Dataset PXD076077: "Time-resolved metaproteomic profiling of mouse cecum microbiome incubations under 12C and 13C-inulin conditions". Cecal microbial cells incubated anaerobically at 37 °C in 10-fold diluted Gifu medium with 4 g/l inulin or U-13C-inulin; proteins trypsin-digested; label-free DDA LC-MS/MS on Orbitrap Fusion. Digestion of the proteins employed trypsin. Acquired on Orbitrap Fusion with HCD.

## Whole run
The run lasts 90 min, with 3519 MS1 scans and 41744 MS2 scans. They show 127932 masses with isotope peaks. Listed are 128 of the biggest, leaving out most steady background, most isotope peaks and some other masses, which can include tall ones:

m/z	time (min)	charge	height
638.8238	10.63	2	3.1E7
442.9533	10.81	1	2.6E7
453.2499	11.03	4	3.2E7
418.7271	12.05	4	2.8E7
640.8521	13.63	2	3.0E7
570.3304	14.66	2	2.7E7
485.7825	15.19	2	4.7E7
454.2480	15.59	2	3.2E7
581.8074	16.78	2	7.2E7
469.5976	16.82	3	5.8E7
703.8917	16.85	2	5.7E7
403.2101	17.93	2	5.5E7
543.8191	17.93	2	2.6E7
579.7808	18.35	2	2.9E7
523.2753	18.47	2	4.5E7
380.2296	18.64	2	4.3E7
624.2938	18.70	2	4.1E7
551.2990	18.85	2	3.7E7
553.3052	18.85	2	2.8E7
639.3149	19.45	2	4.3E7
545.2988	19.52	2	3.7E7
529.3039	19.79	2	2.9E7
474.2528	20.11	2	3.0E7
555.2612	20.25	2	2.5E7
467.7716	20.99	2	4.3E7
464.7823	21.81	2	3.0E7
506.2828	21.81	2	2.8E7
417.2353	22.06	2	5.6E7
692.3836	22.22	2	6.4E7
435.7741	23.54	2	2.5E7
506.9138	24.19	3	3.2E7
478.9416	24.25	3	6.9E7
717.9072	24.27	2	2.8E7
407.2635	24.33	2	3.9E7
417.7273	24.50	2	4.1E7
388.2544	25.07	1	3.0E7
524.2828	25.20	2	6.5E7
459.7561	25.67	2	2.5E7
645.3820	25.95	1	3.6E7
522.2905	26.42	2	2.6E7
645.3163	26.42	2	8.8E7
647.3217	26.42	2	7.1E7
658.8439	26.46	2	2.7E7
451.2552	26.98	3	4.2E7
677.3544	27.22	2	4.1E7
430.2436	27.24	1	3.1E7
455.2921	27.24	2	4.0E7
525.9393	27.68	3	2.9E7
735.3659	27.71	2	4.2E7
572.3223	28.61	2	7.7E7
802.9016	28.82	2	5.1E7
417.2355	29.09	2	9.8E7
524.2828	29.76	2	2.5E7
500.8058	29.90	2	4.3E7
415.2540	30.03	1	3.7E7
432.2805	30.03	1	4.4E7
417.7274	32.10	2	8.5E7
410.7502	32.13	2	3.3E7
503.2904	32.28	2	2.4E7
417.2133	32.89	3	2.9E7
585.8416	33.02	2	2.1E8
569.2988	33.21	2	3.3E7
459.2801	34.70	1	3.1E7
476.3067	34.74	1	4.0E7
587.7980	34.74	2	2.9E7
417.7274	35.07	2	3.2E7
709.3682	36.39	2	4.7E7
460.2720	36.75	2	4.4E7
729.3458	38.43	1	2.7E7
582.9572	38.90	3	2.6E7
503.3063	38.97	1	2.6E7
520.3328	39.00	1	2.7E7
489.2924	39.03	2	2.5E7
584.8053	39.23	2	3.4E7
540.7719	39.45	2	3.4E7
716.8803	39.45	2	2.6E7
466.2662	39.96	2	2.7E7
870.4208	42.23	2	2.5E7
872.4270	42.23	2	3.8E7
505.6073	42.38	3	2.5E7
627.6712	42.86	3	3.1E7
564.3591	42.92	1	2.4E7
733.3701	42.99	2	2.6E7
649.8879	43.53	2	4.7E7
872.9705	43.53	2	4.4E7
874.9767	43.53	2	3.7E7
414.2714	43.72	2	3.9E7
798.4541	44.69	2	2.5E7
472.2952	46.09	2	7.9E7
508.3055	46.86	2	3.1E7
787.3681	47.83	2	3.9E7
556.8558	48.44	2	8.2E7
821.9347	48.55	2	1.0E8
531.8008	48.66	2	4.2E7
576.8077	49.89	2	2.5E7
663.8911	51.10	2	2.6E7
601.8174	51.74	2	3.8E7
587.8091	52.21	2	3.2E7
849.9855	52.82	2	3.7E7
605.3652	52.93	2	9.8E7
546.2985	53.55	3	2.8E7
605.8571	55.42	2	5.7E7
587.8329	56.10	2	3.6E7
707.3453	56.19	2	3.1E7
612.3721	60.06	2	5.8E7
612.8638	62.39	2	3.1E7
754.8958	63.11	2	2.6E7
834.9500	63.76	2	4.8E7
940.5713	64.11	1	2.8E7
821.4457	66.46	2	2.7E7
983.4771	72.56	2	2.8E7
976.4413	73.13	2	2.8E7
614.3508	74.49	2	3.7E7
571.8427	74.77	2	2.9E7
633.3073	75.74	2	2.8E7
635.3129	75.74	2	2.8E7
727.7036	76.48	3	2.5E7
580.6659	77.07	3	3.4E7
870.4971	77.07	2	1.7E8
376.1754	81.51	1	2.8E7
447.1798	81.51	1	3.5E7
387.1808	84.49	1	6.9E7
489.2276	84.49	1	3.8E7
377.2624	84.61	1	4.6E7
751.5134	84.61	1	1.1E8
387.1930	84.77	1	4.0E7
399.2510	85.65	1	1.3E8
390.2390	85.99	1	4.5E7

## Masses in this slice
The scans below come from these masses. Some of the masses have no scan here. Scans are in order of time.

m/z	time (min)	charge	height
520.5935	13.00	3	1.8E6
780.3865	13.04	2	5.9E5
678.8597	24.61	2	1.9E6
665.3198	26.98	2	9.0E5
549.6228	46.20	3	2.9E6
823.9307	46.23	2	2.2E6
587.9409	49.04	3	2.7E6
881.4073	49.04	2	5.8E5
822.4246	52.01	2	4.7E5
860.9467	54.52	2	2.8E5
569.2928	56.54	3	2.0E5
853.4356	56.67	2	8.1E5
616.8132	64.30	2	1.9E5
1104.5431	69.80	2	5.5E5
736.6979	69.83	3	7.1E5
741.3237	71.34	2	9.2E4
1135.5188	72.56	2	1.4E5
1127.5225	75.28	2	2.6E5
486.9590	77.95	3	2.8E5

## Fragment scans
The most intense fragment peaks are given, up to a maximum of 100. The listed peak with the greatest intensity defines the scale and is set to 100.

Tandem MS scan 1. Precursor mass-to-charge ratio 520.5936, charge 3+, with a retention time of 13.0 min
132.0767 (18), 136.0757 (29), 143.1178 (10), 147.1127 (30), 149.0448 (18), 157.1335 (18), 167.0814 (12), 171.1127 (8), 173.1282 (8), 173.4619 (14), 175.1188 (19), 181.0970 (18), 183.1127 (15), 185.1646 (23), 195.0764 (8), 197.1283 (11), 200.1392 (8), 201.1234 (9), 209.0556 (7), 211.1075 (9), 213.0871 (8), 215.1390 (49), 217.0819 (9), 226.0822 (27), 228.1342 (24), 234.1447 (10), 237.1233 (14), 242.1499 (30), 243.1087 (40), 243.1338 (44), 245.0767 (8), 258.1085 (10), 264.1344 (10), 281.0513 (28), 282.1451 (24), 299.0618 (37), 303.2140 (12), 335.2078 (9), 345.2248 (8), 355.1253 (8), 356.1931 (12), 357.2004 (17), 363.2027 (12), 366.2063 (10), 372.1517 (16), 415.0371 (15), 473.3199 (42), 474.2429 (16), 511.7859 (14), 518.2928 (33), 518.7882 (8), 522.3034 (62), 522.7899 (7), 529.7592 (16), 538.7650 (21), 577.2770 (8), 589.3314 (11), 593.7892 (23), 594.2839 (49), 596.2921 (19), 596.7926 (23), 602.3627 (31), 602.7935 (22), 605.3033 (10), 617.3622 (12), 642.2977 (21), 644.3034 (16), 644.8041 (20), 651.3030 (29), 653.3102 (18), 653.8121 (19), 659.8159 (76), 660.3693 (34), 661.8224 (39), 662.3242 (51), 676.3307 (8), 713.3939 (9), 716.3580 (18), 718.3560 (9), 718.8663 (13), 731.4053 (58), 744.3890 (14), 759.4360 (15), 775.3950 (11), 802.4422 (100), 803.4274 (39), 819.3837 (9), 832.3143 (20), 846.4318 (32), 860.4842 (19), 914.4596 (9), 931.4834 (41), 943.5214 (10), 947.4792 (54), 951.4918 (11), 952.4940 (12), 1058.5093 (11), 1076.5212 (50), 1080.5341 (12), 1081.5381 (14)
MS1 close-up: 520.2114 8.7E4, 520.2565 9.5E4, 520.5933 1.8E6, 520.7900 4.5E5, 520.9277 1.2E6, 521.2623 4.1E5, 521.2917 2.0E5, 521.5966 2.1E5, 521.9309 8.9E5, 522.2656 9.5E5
Top hit: GAINQETDEEGLRK
ID confidence: confident, 99%
Peak assignments: 147.11 y1 | 200.14 y3-NH3^2 | 242.15 b3 | 303.21 y2 | 356.19 b4 | 357.20 y6-H2O^2 | 366.21 y6^2 | 372.15 int. NQE | 473.32 y4 | 474.24 y8^2 | 529.76 y9-H2O^2 | 538.77 y9^2 | 593.79 y10-H2O^2 | 594.28 y10-NH3^2 | 602.36 y5 | 602.79 y10^2 | 651.30 y11-NH3^2 | 659.82 y11^2 | 713.39 y6-H2O | 716.36 y12^2 | 731.41 y6 | 846.43 y7 | 947.48 y8 | 1058.51 y9-H2O | 1076.52 y9

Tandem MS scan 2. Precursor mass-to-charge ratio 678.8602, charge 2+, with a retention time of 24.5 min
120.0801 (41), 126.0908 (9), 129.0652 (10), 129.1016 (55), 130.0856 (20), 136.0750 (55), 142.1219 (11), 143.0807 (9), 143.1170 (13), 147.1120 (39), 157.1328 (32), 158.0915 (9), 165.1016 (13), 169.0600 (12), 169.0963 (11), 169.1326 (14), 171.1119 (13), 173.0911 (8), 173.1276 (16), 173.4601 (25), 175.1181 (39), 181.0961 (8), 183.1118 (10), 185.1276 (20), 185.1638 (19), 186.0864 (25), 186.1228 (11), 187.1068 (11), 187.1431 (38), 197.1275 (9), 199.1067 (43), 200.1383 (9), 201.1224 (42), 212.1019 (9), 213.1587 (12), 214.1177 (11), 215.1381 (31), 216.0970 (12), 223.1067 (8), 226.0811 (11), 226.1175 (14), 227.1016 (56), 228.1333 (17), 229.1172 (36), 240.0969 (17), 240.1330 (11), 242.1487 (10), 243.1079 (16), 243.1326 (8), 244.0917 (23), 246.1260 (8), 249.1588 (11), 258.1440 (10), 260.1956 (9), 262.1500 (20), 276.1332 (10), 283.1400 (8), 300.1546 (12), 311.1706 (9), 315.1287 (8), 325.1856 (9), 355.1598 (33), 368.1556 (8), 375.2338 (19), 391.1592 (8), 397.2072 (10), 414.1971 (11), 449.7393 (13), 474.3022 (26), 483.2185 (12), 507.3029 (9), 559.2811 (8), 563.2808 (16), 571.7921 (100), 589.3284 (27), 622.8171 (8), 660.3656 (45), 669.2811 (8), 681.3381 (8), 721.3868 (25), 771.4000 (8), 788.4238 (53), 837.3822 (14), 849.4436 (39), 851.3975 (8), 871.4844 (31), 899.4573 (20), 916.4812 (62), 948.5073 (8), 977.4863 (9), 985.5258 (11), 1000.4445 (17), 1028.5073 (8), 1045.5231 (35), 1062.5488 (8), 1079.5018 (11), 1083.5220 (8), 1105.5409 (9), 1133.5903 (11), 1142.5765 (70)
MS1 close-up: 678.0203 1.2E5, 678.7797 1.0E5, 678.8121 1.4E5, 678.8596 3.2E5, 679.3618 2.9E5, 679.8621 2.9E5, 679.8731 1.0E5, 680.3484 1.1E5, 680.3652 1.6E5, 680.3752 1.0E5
Top hit: LTPEQQADVISR
ID confidence: confident, 99%
Peak assignments: 158.09 y1-NH3 | 175.12 y1 | 187.14 a2 | 197.13 b2-H2O | 215.14 b2 | 262.15 y2 | 315.13 int. QAD | 355.16 int. PEQ | 375.23 y3 | 414.20 int. QADV | 449.74 y8-H2O^2 | 474.30 y4 | 483.22 int. PEQQ | 563.28 y10-NH3^2 | 571.79 y10^2 | 589.33 y5 | 660.37 y6 | 669.28 int. PEQQAD | 771.40 y7-NH3 | 788.42 y7 | 899.46 y8-NH3 | 916.48 y8 | 1045.52 y9 | 1142.58 y10
Likely interfering peptide: FQDIDNDFGKR, charge 2, m/z 677.82; its peaks: 276.13 b2 | 391.16 b3 | 507.30 y4 | 851.40 y7 | 1079.50 y9

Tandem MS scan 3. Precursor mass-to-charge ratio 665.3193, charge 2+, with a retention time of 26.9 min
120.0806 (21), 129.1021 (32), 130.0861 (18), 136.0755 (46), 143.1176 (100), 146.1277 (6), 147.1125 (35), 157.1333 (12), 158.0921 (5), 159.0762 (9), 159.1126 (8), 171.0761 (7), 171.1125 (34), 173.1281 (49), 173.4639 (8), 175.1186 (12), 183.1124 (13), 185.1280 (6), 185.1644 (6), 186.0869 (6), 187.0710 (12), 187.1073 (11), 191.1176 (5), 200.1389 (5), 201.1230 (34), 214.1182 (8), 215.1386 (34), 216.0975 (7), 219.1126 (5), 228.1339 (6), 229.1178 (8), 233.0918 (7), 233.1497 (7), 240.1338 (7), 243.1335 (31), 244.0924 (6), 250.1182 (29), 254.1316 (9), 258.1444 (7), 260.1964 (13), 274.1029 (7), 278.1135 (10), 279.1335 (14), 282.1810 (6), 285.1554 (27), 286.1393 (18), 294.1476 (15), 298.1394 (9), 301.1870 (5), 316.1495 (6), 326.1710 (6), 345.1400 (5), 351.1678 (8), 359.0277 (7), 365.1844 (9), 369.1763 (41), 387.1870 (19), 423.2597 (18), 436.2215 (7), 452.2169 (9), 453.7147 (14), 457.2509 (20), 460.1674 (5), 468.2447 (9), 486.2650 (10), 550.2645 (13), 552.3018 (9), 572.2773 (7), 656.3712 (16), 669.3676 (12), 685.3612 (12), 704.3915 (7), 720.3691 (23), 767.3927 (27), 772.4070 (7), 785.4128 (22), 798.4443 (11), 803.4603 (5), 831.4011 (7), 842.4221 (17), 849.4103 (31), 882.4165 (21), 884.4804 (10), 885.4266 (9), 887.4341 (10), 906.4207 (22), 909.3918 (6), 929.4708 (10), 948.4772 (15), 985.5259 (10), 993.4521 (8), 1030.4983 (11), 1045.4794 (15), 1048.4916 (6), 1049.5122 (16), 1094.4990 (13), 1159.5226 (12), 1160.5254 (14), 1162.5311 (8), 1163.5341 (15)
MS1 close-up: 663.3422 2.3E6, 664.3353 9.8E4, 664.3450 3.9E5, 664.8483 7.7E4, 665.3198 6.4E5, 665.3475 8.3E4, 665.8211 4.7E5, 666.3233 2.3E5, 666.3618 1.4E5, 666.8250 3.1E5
Top hit: AVNYDSQEYLK
ID confidence: confident, 99%
Peak assignments: 129.10 y1-H2O | 130.09 y1-NH3 | 136.08 immonium Y | 143.12 a2 | 147.11 y1 | 171.11 b2 | 260.20 y2 | 285.16 b3 | 345.14 int. SQE | 423.26 y3 | 460.17 int. DSQE | 552.30 y4 | 767.39 y6 | 882.42 y7 | 1045.48 y8 | 1159.52 y9 | 1160.53 y9 iso1

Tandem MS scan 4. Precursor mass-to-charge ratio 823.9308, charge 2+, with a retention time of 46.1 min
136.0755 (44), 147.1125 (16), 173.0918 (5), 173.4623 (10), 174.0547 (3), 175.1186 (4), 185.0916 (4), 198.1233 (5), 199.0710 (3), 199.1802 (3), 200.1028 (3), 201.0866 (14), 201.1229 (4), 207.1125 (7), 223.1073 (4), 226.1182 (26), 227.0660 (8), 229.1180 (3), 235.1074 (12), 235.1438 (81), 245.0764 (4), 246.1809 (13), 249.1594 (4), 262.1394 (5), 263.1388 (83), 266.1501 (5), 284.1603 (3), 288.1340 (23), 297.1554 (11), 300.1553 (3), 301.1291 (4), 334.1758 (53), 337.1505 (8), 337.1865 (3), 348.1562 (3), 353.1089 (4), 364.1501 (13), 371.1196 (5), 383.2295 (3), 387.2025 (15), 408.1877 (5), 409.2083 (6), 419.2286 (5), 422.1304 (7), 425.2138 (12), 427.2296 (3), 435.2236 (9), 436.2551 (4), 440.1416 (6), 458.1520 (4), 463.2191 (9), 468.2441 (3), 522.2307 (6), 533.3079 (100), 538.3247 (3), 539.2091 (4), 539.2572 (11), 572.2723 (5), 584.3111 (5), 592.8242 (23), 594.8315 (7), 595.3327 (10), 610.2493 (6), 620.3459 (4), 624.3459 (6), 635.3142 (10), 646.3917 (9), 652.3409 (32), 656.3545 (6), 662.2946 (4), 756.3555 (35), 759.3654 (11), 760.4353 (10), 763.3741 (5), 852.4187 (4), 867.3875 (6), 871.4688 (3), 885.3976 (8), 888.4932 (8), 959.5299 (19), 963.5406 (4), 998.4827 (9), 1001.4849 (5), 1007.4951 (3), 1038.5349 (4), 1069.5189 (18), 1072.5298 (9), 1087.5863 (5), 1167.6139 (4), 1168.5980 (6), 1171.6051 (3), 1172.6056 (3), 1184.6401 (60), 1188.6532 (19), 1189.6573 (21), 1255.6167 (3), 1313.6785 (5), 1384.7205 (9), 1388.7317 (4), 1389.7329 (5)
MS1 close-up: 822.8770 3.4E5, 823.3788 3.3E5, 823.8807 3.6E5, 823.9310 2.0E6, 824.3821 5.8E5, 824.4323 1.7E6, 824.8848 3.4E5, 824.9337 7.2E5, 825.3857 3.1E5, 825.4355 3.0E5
Top hit: VYAEPQAQNIPW[+3.9949]VK
ID confidence: probable, 90%
Peak assignments: 136.08 immonium Y | 147.11 y1 | 173.09 int. AE-CO | 198.12 int. PQ-CO | 200.10 int. QA | 201.09 int. AE | 207.11 int. YA-CO | 226.12 int. PQ | 235.11 int. YA | 235.14 a2 | 246.18 y2 | 263.14 b2 | 288.13 int. PW[+3.9949] | 297.16 int. PQA | 334.18 b3 | 364.15 int. YAE | 387.20 int. PW[+3.9949]V | 419.23 y3-NH3 | 425.21 int. PQAQ | 427.23 int. AQNI | 435.22 a4 | 436.26 y3 | 463.22 b4 | 533.31 y4 | 539.26 int. PQAQN | 584.31 y10-NH3^2 | 592.82 y10^2 | 646.39 y5 | 652.34 int. PQAQNI | 759.37 b7 | 760.44 y6 | 871.47 y7-NH3 | 888.49 y7 | 959.53 y8 | 1087.59 y9 | 1167.61 y10-NH3 | 1184.64 y10 | 1313.68 y11 | 1384.72 y12

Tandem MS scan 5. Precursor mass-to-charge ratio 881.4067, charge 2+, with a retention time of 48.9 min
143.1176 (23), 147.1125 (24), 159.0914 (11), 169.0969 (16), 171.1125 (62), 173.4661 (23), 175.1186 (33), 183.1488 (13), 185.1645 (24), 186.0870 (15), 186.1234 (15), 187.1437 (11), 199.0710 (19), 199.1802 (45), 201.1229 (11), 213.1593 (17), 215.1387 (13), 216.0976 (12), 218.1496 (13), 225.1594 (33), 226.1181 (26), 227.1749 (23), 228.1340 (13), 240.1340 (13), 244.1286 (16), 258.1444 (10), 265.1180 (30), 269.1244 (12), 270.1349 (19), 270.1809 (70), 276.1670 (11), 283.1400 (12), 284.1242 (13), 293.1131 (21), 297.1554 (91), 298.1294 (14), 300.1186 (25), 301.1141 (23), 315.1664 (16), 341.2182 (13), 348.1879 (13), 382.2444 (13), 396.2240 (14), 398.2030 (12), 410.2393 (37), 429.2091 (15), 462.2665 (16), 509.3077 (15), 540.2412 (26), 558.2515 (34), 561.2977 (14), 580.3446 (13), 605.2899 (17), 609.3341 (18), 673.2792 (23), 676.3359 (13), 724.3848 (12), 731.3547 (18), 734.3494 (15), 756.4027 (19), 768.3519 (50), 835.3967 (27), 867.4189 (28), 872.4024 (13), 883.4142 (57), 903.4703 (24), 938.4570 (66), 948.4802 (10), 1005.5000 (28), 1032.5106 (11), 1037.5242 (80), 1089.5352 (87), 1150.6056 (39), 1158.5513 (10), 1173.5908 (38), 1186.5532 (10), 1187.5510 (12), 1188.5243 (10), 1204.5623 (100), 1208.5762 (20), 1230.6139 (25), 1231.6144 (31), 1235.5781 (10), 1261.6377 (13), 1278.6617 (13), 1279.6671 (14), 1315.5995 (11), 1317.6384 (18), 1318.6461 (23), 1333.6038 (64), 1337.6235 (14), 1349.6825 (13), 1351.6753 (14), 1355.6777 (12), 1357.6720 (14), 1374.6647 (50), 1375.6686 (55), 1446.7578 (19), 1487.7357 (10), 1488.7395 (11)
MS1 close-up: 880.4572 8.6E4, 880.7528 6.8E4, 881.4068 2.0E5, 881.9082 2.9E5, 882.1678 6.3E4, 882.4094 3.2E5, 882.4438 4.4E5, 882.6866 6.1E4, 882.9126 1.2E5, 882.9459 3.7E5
Top hit: AGGDKEN[+0.9840]GEFFFSVTR
ID confidence: confident, 99%
Peak assignments: 175.12 y1 | 186.09 b3 | 276.17 y2 | 301.11 b4 | 429.21 b5 | 462.27 y4 | 540.24 b6-H2O | 558.25 b6 | 609.33 y5 | 673.28 b7 | 731.35 y12^2 | 756.40 y6 | 872.40 p-H2O^2 | 903.47 y7 | 1032.51 y8 | 1089.54 y9 | 1186.55 y10-H2O | 1187.55 y10-H2O iso1 | 1204.56 y10 | 1315.60 y11-H2O | 1333.60 y11

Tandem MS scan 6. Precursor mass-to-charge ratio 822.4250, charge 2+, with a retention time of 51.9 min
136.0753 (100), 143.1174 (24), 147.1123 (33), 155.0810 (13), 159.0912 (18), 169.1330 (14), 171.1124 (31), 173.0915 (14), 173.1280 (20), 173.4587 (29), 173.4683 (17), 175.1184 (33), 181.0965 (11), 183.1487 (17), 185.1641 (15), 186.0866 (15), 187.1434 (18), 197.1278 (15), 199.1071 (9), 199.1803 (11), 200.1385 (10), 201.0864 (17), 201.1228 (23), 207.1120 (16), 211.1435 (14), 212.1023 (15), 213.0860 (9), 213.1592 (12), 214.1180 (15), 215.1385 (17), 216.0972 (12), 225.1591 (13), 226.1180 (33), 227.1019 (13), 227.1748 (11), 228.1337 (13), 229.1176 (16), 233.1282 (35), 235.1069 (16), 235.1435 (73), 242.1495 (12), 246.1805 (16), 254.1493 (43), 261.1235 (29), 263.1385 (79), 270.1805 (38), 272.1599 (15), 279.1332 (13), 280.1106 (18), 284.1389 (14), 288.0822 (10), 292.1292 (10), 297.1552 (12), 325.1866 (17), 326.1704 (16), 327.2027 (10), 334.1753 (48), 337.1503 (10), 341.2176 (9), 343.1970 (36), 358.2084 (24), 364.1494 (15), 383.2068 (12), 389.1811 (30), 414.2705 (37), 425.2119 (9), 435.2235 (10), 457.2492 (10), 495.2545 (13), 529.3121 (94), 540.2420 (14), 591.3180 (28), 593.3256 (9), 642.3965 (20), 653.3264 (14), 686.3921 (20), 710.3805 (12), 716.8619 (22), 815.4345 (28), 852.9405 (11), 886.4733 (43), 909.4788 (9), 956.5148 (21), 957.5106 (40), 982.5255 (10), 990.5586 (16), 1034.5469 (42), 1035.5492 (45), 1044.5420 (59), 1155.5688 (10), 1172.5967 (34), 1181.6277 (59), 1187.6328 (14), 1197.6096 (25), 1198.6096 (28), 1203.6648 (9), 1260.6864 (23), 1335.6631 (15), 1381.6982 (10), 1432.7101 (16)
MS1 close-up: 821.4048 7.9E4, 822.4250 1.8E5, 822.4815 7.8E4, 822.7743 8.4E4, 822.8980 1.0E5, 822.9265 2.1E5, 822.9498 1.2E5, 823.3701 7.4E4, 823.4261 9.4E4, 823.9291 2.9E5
Against scan 4, the neutral mass is about 3.01 Da lighter. Recurring here: scan 4's b2, b3, y1 and y2. Moved by the same mass, divided by the ion's charge: scan 4's y8 to 956.51, y10 to 1181.63, y10^2 to 591.32, y12 to 1381.70.
Top hit: VYAEPQAQN[+0.9840]IPWVK
ID confidence: possible, 60%
Lower-ranked matches: VYAEPQAQ[+0.9840]NIPWVK - unlikely, 35%
Peak assignments for the first candidate: 136.08 immonium Y | 147.11 y1 | 159.09 immonium W | 235.14 a2 | 246.18 y2 | 263.14 b2 | 297.16 int. PQA | 326.17 int. N[+0.9840]IP | 334.18 b3 | 364.15 int. YAE | 383.21 int. PWV | 425.21 int. PQAQ | 529.31 y4 | 540.24 int. PQAQN[+0.9840] | 591.32 y10^2 | 642.40 y5 | 653.33 int. PQAQN[+0.9840]I | 956.51 y8 | 1181.63 y10 | 1381.70 y12

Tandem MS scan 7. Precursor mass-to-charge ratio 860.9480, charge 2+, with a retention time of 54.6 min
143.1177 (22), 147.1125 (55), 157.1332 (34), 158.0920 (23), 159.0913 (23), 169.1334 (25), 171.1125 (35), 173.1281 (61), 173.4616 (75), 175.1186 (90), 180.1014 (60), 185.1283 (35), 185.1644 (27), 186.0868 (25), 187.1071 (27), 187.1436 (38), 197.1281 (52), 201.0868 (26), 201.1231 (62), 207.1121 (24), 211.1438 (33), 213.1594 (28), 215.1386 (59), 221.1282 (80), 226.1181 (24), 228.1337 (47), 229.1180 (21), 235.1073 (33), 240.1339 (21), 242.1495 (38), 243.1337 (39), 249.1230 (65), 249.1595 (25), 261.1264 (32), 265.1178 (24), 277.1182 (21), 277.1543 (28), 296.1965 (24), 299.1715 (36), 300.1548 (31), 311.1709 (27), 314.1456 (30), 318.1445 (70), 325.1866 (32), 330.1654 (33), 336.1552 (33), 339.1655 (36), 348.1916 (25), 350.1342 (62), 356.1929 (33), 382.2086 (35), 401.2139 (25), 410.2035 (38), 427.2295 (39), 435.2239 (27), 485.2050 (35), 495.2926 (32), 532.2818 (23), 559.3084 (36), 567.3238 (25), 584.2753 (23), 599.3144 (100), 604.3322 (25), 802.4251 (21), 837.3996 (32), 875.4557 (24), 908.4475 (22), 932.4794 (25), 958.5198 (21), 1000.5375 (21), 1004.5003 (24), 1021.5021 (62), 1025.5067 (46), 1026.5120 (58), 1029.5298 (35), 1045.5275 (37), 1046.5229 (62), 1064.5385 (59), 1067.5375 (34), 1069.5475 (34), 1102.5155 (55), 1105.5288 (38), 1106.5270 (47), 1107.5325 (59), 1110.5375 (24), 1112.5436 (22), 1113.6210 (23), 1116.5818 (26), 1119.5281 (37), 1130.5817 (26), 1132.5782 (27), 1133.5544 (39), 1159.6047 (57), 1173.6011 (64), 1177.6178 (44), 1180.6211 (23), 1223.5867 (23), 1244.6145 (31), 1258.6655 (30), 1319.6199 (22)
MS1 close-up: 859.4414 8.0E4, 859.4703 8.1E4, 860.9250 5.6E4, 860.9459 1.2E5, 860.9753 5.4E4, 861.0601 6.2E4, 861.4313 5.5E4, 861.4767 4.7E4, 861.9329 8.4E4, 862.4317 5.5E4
Top hit: AYDIVLNGTELGGGSVR
ID confidence: likely, 70%
Lower-ranked matches: AYDIVLNGTEIGGGSVR - unlikely, 20%
Peak assignments for the first candidate: 158.09 y1-NH3 | 175.12 y1 | 207.11 a2 | 235.11 b2 | 350.13 b3 | 401.21 y4-NH3 | 532.28 y6 | 875.46 y9 | 932.48 y10 | 1046.52 y11 | 1159.60 y12 | 1258.67 y13

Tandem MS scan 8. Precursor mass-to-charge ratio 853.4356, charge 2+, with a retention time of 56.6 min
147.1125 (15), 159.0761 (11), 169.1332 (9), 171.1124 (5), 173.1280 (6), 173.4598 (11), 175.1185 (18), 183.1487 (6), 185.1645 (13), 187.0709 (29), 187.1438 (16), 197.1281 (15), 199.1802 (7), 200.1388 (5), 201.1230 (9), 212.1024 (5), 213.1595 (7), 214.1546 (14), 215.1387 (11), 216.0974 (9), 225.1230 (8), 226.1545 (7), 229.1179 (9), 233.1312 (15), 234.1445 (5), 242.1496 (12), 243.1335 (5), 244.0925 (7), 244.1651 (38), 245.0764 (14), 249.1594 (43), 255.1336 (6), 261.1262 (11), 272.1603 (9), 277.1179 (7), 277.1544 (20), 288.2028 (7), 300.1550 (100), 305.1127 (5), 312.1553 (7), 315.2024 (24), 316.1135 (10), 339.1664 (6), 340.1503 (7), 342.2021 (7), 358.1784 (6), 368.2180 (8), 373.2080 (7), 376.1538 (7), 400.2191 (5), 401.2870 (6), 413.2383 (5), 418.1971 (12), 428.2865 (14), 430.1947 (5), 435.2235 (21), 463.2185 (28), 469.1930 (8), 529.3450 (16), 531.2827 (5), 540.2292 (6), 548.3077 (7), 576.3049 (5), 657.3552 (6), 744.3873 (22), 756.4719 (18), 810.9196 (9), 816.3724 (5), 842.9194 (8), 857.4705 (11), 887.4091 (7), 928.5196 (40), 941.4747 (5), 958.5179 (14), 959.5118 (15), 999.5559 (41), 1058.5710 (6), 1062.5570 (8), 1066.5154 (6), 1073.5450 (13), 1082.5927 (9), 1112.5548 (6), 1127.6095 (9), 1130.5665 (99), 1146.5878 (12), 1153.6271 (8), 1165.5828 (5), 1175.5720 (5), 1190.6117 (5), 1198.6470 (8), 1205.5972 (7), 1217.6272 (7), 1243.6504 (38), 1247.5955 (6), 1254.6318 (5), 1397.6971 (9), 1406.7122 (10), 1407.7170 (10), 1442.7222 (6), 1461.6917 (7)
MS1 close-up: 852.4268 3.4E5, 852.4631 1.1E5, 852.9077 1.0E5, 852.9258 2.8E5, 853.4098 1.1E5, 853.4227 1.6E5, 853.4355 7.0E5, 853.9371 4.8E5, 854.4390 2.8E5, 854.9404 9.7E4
Top hit: GELYIGDTLSNDIAPK
ID confidence: confident, 99%
Peak assignments: 147.11 y1 | 159.08 a2 | 187.07 b2 | 226.15 y2-H2O | 244.17 y2 | 272.16 a3 | 300.16 b3 | 315.20 y3 | 428.29 y4 | 430.19 int. LSND | 435.22 a4 | 463.22 b4 | 548.31 a5 | 576.30 b5 | 657.36 y6 | 744.39 y7 | 857.47 y8 | 958.52 y9 | 1073.55 y10 | 1112.55 y11-H2O | 1130.57 y11 | 1243.65 y12 | 1406.71 y13 | 1407.72 y13 iso1

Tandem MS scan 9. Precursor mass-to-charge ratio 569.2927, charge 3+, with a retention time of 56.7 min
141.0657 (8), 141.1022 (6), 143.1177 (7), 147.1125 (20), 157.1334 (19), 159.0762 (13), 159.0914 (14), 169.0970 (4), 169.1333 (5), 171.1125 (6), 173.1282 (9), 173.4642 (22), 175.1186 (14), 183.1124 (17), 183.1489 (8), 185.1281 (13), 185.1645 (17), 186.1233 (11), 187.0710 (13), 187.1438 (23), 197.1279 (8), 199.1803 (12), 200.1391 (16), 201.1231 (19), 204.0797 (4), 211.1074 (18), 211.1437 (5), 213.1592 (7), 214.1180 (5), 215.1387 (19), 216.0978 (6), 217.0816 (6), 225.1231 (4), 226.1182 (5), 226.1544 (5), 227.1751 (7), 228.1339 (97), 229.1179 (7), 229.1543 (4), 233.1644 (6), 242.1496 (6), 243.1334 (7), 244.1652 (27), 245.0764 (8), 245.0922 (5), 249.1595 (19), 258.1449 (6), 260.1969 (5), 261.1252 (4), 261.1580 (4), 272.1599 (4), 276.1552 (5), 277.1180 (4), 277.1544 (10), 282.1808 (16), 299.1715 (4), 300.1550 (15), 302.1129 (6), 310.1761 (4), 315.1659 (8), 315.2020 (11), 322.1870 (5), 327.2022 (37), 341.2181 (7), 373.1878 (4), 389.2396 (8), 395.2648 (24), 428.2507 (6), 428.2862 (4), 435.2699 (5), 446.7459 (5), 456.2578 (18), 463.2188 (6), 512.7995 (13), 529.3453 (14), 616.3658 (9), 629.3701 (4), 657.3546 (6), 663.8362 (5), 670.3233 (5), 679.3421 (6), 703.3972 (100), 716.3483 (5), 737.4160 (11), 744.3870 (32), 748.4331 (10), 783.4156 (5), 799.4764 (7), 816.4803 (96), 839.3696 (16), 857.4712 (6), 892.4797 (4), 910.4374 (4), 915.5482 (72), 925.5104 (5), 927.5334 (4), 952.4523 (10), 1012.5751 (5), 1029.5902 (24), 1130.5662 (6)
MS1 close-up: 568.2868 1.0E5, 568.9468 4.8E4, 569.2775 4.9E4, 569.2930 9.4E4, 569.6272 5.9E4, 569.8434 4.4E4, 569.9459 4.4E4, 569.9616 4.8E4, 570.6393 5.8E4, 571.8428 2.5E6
Same neutral mass as scan 8, in a different charge state and at about the same time. Recurring here: scan 8's y1, y2, y3, y4, y6, y7, y8 and y11.
Top hit: GELYIGDTLSNDIAPK
ID confidence: probable, 90%
Peak assignments: 147.11 y1 | 159.08 a2 | 187.07 b2 | 226.15 y2-H2O | 244.17 y2 | 272.16 y5^2 | 300.16 b3 | 315.20 y3 | 428.29 y4 | 463.22 b4 | 657.35 y6 | 744.39 y7 | 857.47 y8 | 1130.57 y11

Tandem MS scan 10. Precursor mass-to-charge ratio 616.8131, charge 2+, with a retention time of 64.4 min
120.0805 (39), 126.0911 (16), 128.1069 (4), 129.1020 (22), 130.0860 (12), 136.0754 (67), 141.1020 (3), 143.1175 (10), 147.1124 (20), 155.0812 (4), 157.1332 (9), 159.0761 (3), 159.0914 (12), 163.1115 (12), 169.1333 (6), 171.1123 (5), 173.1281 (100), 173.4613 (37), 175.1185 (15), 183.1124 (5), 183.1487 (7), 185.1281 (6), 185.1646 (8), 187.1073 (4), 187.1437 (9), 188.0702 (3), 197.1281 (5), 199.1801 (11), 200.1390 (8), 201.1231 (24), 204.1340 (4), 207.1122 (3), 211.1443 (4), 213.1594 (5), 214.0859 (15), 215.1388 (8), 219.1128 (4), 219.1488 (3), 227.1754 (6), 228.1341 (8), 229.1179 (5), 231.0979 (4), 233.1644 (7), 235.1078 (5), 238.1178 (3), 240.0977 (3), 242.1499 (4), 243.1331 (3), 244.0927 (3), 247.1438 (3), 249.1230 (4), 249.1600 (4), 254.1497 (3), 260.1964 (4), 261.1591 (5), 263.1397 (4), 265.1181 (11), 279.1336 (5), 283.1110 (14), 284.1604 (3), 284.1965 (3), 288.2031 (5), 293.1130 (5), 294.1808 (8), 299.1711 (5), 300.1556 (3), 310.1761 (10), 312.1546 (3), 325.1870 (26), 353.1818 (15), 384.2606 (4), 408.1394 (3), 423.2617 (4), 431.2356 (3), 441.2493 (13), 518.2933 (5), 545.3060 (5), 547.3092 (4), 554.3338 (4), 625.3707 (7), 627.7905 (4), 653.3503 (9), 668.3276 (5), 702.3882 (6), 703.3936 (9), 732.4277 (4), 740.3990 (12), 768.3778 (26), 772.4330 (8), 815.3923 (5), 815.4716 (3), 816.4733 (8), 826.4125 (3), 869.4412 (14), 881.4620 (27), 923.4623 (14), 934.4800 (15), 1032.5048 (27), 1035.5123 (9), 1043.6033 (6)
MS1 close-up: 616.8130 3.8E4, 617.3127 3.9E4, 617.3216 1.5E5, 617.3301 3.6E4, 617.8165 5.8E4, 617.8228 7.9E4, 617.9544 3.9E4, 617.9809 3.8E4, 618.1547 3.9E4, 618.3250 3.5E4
Top hit: SIYEDALFFK
ID confidence: confident, 99%
Peak assignments: 120.08 immonium F | 129.10 y1-H2O | 130.09 y1-NH3 | 136.08 immonium Y | 147.11 y1 | 173.13 a2 | 183.11 b2-H2O | 201.12 b2 | 294.18 y2 | 300.16 int. DAL | 408.14 int. YED | 441.25 y3 | 554.33 y4 | 625.37 y5 | 740.40 y6 | 869.44 y7 | 1032.50 y8

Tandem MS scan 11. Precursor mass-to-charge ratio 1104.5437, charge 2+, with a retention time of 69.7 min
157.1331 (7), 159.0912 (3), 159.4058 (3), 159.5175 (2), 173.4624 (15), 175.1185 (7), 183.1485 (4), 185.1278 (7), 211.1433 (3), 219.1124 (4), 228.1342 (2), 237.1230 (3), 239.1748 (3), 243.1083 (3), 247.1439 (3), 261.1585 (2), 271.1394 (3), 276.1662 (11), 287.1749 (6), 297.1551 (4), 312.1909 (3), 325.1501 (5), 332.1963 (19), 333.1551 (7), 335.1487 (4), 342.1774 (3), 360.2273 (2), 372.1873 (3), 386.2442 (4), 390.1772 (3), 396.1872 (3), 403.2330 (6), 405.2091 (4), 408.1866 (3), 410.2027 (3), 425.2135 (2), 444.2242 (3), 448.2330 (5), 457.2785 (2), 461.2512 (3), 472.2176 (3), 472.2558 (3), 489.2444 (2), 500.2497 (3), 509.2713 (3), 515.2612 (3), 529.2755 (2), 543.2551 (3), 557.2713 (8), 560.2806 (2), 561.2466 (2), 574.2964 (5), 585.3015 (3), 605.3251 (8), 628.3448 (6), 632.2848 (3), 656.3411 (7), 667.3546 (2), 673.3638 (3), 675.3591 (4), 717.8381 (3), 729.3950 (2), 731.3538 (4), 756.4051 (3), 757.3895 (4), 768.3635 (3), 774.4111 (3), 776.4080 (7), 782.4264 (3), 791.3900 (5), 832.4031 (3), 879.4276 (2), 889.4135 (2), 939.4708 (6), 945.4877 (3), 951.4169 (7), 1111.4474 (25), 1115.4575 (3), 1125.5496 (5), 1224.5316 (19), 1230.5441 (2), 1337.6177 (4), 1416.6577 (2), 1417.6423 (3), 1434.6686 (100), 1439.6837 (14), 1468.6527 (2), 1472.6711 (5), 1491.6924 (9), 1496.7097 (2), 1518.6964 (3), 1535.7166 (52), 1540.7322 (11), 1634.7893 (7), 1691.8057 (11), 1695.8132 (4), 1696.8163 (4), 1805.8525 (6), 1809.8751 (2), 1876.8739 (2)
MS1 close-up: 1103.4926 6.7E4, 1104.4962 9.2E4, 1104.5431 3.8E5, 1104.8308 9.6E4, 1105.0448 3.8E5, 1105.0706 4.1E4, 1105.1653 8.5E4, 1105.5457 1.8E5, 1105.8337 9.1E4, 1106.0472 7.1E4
Top hit: ALFANGVTPIIC[+57.0215]C[+57.0215]GESLETR
ID confidence: confident, 99%
Peak assignments: 157.13 a2 | 175.12 y1 | 183.15 int. PI-CO | 185.13 b2 | 211.14 int. PI | 219.11 int. FA | 243.11 int. ANG | 261.16 int. LF | 271.14 int. NGV | 276.17 y2 | 312.19 int. TPI | 332.20 b3 | 333.16 int. FAN | 342.18 int. ANGV | 372.19 int. NGVT | 390.18 int. FANG | 403.23 b4 | 405.21 y3 | 500.25 b5-NH3 | 557.27 b6-NH3 | 574.30 b6 | 605.33 y5 | 656.34 b7-NH3 | 673.36 b7 | 717.84 y12^2 | 756.41 b8-H2O | 757.39 b8-NH3 | 768.36 y13^2 | 774.41 b8 | 791.39 y7 | 951.42 y8 | 1111.45 y9 | 1224.53 y10 | 1337.62 y11 | 1416.66 y12-H2O | 1417.64 y12-NH3 | 1434.67 y12 | 1518.70 y13-NH3 | 1535.72 y13 | 1634.79 y14 | 1691.81 y15 | 1805.85 y16 | 1876.87 y17

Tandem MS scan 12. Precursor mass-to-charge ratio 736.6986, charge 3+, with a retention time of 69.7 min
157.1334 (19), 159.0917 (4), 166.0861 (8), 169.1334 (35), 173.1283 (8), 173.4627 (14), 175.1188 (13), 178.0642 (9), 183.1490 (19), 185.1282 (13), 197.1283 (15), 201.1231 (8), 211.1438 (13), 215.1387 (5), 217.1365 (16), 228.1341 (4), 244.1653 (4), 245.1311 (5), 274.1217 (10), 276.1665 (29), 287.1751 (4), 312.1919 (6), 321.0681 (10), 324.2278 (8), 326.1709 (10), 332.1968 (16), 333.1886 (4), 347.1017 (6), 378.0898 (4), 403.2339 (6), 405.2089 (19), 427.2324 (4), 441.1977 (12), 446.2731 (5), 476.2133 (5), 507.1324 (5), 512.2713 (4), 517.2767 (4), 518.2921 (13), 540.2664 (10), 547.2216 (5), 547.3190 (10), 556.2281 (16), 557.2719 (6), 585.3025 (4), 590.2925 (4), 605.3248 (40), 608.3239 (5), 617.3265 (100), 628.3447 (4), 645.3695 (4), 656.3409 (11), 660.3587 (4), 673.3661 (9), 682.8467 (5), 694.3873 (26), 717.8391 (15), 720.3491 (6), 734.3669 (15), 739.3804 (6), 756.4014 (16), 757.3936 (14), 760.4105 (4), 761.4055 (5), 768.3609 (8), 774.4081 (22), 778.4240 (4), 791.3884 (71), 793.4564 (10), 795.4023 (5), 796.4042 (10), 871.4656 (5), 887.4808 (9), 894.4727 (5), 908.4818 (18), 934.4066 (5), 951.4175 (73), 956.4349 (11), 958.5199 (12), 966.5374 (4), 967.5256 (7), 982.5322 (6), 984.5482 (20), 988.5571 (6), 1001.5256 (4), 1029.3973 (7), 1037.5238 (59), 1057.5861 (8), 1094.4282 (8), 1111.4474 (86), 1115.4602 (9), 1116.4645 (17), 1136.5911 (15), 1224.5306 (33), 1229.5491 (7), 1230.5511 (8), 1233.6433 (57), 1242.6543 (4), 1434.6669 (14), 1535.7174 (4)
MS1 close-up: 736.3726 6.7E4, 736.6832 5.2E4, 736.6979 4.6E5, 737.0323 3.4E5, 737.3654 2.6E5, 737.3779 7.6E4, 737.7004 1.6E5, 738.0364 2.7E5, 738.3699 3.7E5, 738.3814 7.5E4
Same neutral mass as scan 11, in a different charge state and at about the same time. Shared peaks include scan 11's y7, y8, y9, y10, y12, y12^2, y13 and y13^2.
Top hit: ALFANGVTPIIC[+57.0215]C[+57.0215]GESLETR
ID confidence: confident, 99%
Peak assignments: 157.13 a2 | 173.13 int. VT-CO | 175.12 y1 | 183.15 int. PI-CO | 185.13 b2 | 201.12 int. VT | 211.14 int. PI | 274.12 int. IC[+57.0215] | 276.17 y2 | 312.19 int. TPI | 321.07 int. C[+57.0215]C[+57.0215] | 324.23 int. PII | 332.20 b3 | 347.10 int. C[+57.0215]GE | 378.09 int. C[+57.0215]C[+57.0215]G | 403.23 b4 | 405.21 y3 | 476.21 y8^2 | 507.13 int. C[+57.0215]C[+57.0215]GE | 517.28 b5 | 518.29 y4 | 547.22 y9-H2O^2 | 556.23 y9^2 | 557.27 b6-NH3 | 605.32 y5 | 645.37 a7 | 656.34 b7-NH3 | 673.37 b7 | 717.84 y12^2 | 734.37 y6 | 756.40 b8-H2O | 757.39 b8-NH3 | 768.36 y13^2 | 774.41 b8 | 791.39 y7 | 871.47 b9 | 951.42 y8 | 966.54 b10-H2O | 967.53 b10-NH3 | 984.55 b10 | 1094.43 y9-NH3 | 1111.45 y9 | 1224.53 y10 | 1434.67 y12 | 1535.72 y13

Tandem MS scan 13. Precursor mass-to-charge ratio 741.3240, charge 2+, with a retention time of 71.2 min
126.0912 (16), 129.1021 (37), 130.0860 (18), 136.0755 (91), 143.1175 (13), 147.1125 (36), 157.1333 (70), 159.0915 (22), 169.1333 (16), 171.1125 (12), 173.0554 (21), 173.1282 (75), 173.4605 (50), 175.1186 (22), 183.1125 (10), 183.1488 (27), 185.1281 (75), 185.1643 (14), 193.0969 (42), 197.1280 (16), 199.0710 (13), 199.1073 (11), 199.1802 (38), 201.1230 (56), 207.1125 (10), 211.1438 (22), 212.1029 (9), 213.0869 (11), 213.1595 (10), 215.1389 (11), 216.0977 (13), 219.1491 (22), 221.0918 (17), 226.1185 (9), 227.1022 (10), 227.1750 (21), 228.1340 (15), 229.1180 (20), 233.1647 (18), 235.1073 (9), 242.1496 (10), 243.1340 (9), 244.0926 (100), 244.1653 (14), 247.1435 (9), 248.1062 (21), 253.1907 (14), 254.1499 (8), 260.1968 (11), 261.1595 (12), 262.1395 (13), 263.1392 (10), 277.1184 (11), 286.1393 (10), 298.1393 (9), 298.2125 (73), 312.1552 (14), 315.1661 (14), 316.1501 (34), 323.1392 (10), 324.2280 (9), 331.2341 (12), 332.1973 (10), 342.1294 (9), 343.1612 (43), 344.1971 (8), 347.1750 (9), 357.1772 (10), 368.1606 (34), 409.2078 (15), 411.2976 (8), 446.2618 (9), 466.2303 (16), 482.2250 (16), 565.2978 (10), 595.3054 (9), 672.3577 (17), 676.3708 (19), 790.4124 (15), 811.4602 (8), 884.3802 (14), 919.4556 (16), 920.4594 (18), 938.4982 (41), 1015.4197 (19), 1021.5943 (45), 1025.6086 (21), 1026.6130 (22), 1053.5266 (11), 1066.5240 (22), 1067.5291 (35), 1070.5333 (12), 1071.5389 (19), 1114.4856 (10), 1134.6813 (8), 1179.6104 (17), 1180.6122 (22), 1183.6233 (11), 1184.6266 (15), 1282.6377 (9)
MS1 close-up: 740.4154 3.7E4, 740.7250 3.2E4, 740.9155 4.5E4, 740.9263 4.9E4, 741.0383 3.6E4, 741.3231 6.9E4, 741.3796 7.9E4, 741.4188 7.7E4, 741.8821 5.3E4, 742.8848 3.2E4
Top hit: GYFVMSDSWFDK
ID confidence: confident, 99%
Peak assignments: 129.10 y1-H2O | 130.09 y1-NH3 | 136.08 immonium Y | 147.11 y1 | 159.09 immonium W | 193.10 a2 | 221.09 b2 | 262.14 y2 | 368.16 b3 | 409.21 y3 | 884.38 y7 | 1015.42 y8 | 1114.49 y9

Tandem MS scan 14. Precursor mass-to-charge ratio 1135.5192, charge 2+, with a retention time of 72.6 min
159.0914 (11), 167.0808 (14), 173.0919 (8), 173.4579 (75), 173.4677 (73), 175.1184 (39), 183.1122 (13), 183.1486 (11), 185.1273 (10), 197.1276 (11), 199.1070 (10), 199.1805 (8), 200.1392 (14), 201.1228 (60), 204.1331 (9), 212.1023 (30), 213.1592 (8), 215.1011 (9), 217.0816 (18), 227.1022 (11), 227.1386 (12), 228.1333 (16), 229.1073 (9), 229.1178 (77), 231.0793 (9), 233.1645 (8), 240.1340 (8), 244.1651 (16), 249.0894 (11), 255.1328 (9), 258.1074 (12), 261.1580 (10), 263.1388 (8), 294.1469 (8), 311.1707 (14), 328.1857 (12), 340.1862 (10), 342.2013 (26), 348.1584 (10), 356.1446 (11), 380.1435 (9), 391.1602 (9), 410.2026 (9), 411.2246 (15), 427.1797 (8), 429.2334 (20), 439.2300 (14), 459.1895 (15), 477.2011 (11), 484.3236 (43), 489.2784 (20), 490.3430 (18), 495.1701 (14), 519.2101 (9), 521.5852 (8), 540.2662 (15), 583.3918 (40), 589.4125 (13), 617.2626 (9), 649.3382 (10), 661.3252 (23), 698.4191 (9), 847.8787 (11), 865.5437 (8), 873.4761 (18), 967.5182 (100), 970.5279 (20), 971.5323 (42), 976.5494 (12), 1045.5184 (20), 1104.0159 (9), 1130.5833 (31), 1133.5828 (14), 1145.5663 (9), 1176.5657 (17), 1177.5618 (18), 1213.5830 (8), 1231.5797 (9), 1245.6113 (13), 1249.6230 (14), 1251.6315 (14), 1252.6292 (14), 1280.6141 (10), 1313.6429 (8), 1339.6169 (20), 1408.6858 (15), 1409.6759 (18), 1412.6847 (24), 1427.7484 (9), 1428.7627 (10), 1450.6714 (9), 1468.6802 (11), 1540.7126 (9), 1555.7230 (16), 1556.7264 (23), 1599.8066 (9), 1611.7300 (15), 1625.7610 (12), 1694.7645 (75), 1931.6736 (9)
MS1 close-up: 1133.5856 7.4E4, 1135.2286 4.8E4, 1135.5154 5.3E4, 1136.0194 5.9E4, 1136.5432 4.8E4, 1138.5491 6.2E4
Top hit: VEVTM[+15.9949]PEEYMGDVIGDINSR
ID confidence: possible, 50%
Lower-ranked matches: VEVTM[+15.9949]PEEYMGDVIGDLNSR - possible, 50%
Peak assignments for the first candidate: 175.12 y1 | 201.12 a2 | 229.12 b2 | 328.19 b3 | 348.16 int. VTM[+15.9949] | 356.14 int. PEE | 411.22 b4-H2O | 429.23 b4 | 477.20 int. EVTM[+15.9949] | 489.28 y4 | 519.21 int. PEEY | 661.33 y6 | 847.88 y15^2 | 873.48 y8 | 1045.52 y10 | 1176.57 y11 | 1177.56 y11 iso1 | 1339.62 y12 | 1450.67 y13-H2O | 1468.68 y13 | 1694.76 y15

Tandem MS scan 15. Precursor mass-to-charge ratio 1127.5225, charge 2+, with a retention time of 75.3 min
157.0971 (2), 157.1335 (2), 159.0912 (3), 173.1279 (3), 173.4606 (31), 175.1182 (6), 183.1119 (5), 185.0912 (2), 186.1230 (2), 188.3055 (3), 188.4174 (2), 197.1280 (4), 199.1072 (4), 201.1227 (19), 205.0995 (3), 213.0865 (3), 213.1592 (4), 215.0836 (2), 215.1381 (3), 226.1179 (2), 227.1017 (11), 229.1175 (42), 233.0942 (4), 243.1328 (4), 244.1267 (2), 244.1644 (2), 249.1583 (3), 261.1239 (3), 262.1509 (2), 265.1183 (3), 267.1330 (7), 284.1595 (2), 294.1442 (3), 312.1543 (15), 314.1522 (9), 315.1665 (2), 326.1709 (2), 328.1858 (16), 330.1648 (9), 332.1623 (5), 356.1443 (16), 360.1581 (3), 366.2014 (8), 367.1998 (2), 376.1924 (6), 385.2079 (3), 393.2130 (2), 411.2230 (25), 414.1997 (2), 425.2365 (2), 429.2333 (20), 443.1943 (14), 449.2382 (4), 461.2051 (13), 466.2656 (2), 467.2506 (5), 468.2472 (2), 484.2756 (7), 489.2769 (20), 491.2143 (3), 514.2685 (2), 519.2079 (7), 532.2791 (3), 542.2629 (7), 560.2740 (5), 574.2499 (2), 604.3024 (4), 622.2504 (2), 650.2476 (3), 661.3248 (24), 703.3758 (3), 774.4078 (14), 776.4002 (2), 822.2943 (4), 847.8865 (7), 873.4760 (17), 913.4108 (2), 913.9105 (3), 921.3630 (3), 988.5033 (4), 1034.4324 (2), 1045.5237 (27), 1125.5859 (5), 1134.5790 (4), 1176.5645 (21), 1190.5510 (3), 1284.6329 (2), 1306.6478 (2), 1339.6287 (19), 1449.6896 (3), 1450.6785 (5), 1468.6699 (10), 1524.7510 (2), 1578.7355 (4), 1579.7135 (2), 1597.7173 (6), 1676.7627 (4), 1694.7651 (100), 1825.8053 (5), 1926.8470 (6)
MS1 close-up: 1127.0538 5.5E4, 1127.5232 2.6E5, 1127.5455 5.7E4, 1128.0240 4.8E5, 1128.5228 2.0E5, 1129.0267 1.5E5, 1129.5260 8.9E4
Top hit: VEVTMPEEYMGDVIGDINSR
ID confidence: possible, 50%
Lower-ranked matches: VEVTMPEEYMGDVIGDLNSR - possible, 50%
Peak assignments for the first candidate: 175.12 y1 | 199.11 int. PE-CO | 201.12 a2 | 205.10 int. TM-CO | 213.16 int. VI | 215.08 int. TM-H2O | 227.10 int. PE | 229.12 b2 | 233.09 int. TM | 262.15 y2 | 312.15 int. EVT-H2O | 314.15 int. VTM-H2O | 315.17 int. INS | 328.19 b3 | 330.16 int. EVT | 332.16 int. VTM | 356.14 int. PEE | 376.19 y3 | 385.21 int. GDVI | 411.22 b4-H2O | 429.23 b4 | 461.21 int. EVTM | 489.28 y4 | 519.21 int. PEEY | 532.28 a5 | 542.26 b5-H2O | 560.27 b5 | 604.30 y5 | 650.25 int. PEEYM | 661.32 y6 | 774.41 y7 | 847.89 y15^2 | 873.48 y8 | 913.41 y16^2 | 913.91 y16^2 iso1 | 988.50 y9 | 1045.52 y10 | 1176.56 y11 | 1339.63 y12 | 1468.67 y13 | 1579.71 y14-H2O | 1597.72 y14 | 1676.76 y15-H2O | 1694.77 y15 | 1825.81 y16 | 1926.85 y17

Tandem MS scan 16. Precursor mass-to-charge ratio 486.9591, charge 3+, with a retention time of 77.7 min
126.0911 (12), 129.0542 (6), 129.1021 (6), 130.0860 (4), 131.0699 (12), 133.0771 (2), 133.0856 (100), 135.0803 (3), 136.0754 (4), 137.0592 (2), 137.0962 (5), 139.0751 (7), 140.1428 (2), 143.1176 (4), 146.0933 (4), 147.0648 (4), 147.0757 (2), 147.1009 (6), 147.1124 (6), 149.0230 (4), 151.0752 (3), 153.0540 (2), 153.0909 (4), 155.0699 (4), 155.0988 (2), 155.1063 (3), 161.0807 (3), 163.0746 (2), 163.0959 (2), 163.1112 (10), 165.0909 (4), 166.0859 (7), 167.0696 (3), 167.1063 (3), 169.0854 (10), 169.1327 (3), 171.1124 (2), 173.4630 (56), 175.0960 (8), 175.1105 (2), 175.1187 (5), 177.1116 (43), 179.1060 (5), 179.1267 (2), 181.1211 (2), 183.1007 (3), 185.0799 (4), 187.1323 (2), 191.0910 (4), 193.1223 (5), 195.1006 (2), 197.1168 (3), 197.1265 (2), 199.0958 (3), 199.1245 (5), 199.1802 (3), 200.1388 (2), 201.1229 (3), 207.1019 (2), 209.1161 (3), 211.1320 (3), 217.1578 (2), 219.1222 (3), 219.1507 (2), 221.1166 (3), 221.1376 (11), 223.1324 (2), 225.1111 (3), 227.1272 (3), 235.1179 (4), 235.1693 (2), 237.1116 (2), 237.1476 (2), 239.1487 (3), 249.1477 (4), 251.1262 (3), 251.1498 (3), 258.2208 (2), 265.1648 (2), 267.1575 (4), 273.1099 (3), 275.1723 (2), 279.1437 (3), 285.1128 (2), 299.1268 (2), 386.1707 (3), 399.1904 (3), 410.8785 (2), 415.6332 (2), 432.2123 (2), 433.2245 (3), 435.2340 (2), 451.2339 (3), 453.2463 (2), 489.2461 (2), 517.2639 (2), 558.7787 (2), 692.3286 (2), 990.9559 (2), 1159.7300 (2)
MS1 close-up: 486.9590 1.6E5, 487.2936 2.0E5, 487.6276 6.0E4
Top hit: not identified

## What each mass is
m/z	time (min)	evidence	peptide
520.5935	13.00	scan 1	GAINQETDEEGLRK
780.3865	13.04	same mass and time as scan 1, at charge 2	GAINQETDEEGLRK
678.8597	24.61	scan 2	LTPEQQADVISR
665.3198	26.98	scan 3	AVNYDSQEYLK
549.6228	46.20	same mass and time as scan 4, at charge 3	VYAEPQAQNIPW[+3.9949]VK
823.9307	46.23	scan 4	VYAEPQAQNIPW[+3.9949]VK
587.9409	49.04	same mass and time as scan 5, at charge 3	AGGDKEN[+0.9840]GEFFFSVTR
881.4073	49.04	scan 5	AGGDKEN[+0.9840]GEFFFSVTR
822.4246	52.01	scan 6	VYAEPQAQN[+0.9840]IPWVK (site uncertain)
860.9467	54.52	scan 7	AYDIVLNGTELGGGSVR (I or L uncertain)
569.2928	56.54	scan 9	GELYIGDTLSNDIAPK
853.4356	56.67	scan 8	GELYIGDTLSNDIAPK
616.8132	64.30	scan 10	SIYEDALFFK
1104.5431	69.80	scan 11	ALFANGVTPIIC[+57.0215]C[+57.0215]GESLETR
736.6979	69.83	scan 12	ALFANGVTPIIC[+57.0215]C[+57.0215]GESLETR
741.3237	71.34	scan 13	GYFVMSDSWFDK
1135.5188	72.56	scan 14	VEVTM[+15.9949]PEEYMGDVIGDINSR (I or L uncertain)
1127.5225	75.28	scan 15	VEVTMPEEYMGDVIGDINSR (I or L uncertain)
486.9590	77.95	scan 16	unlabelled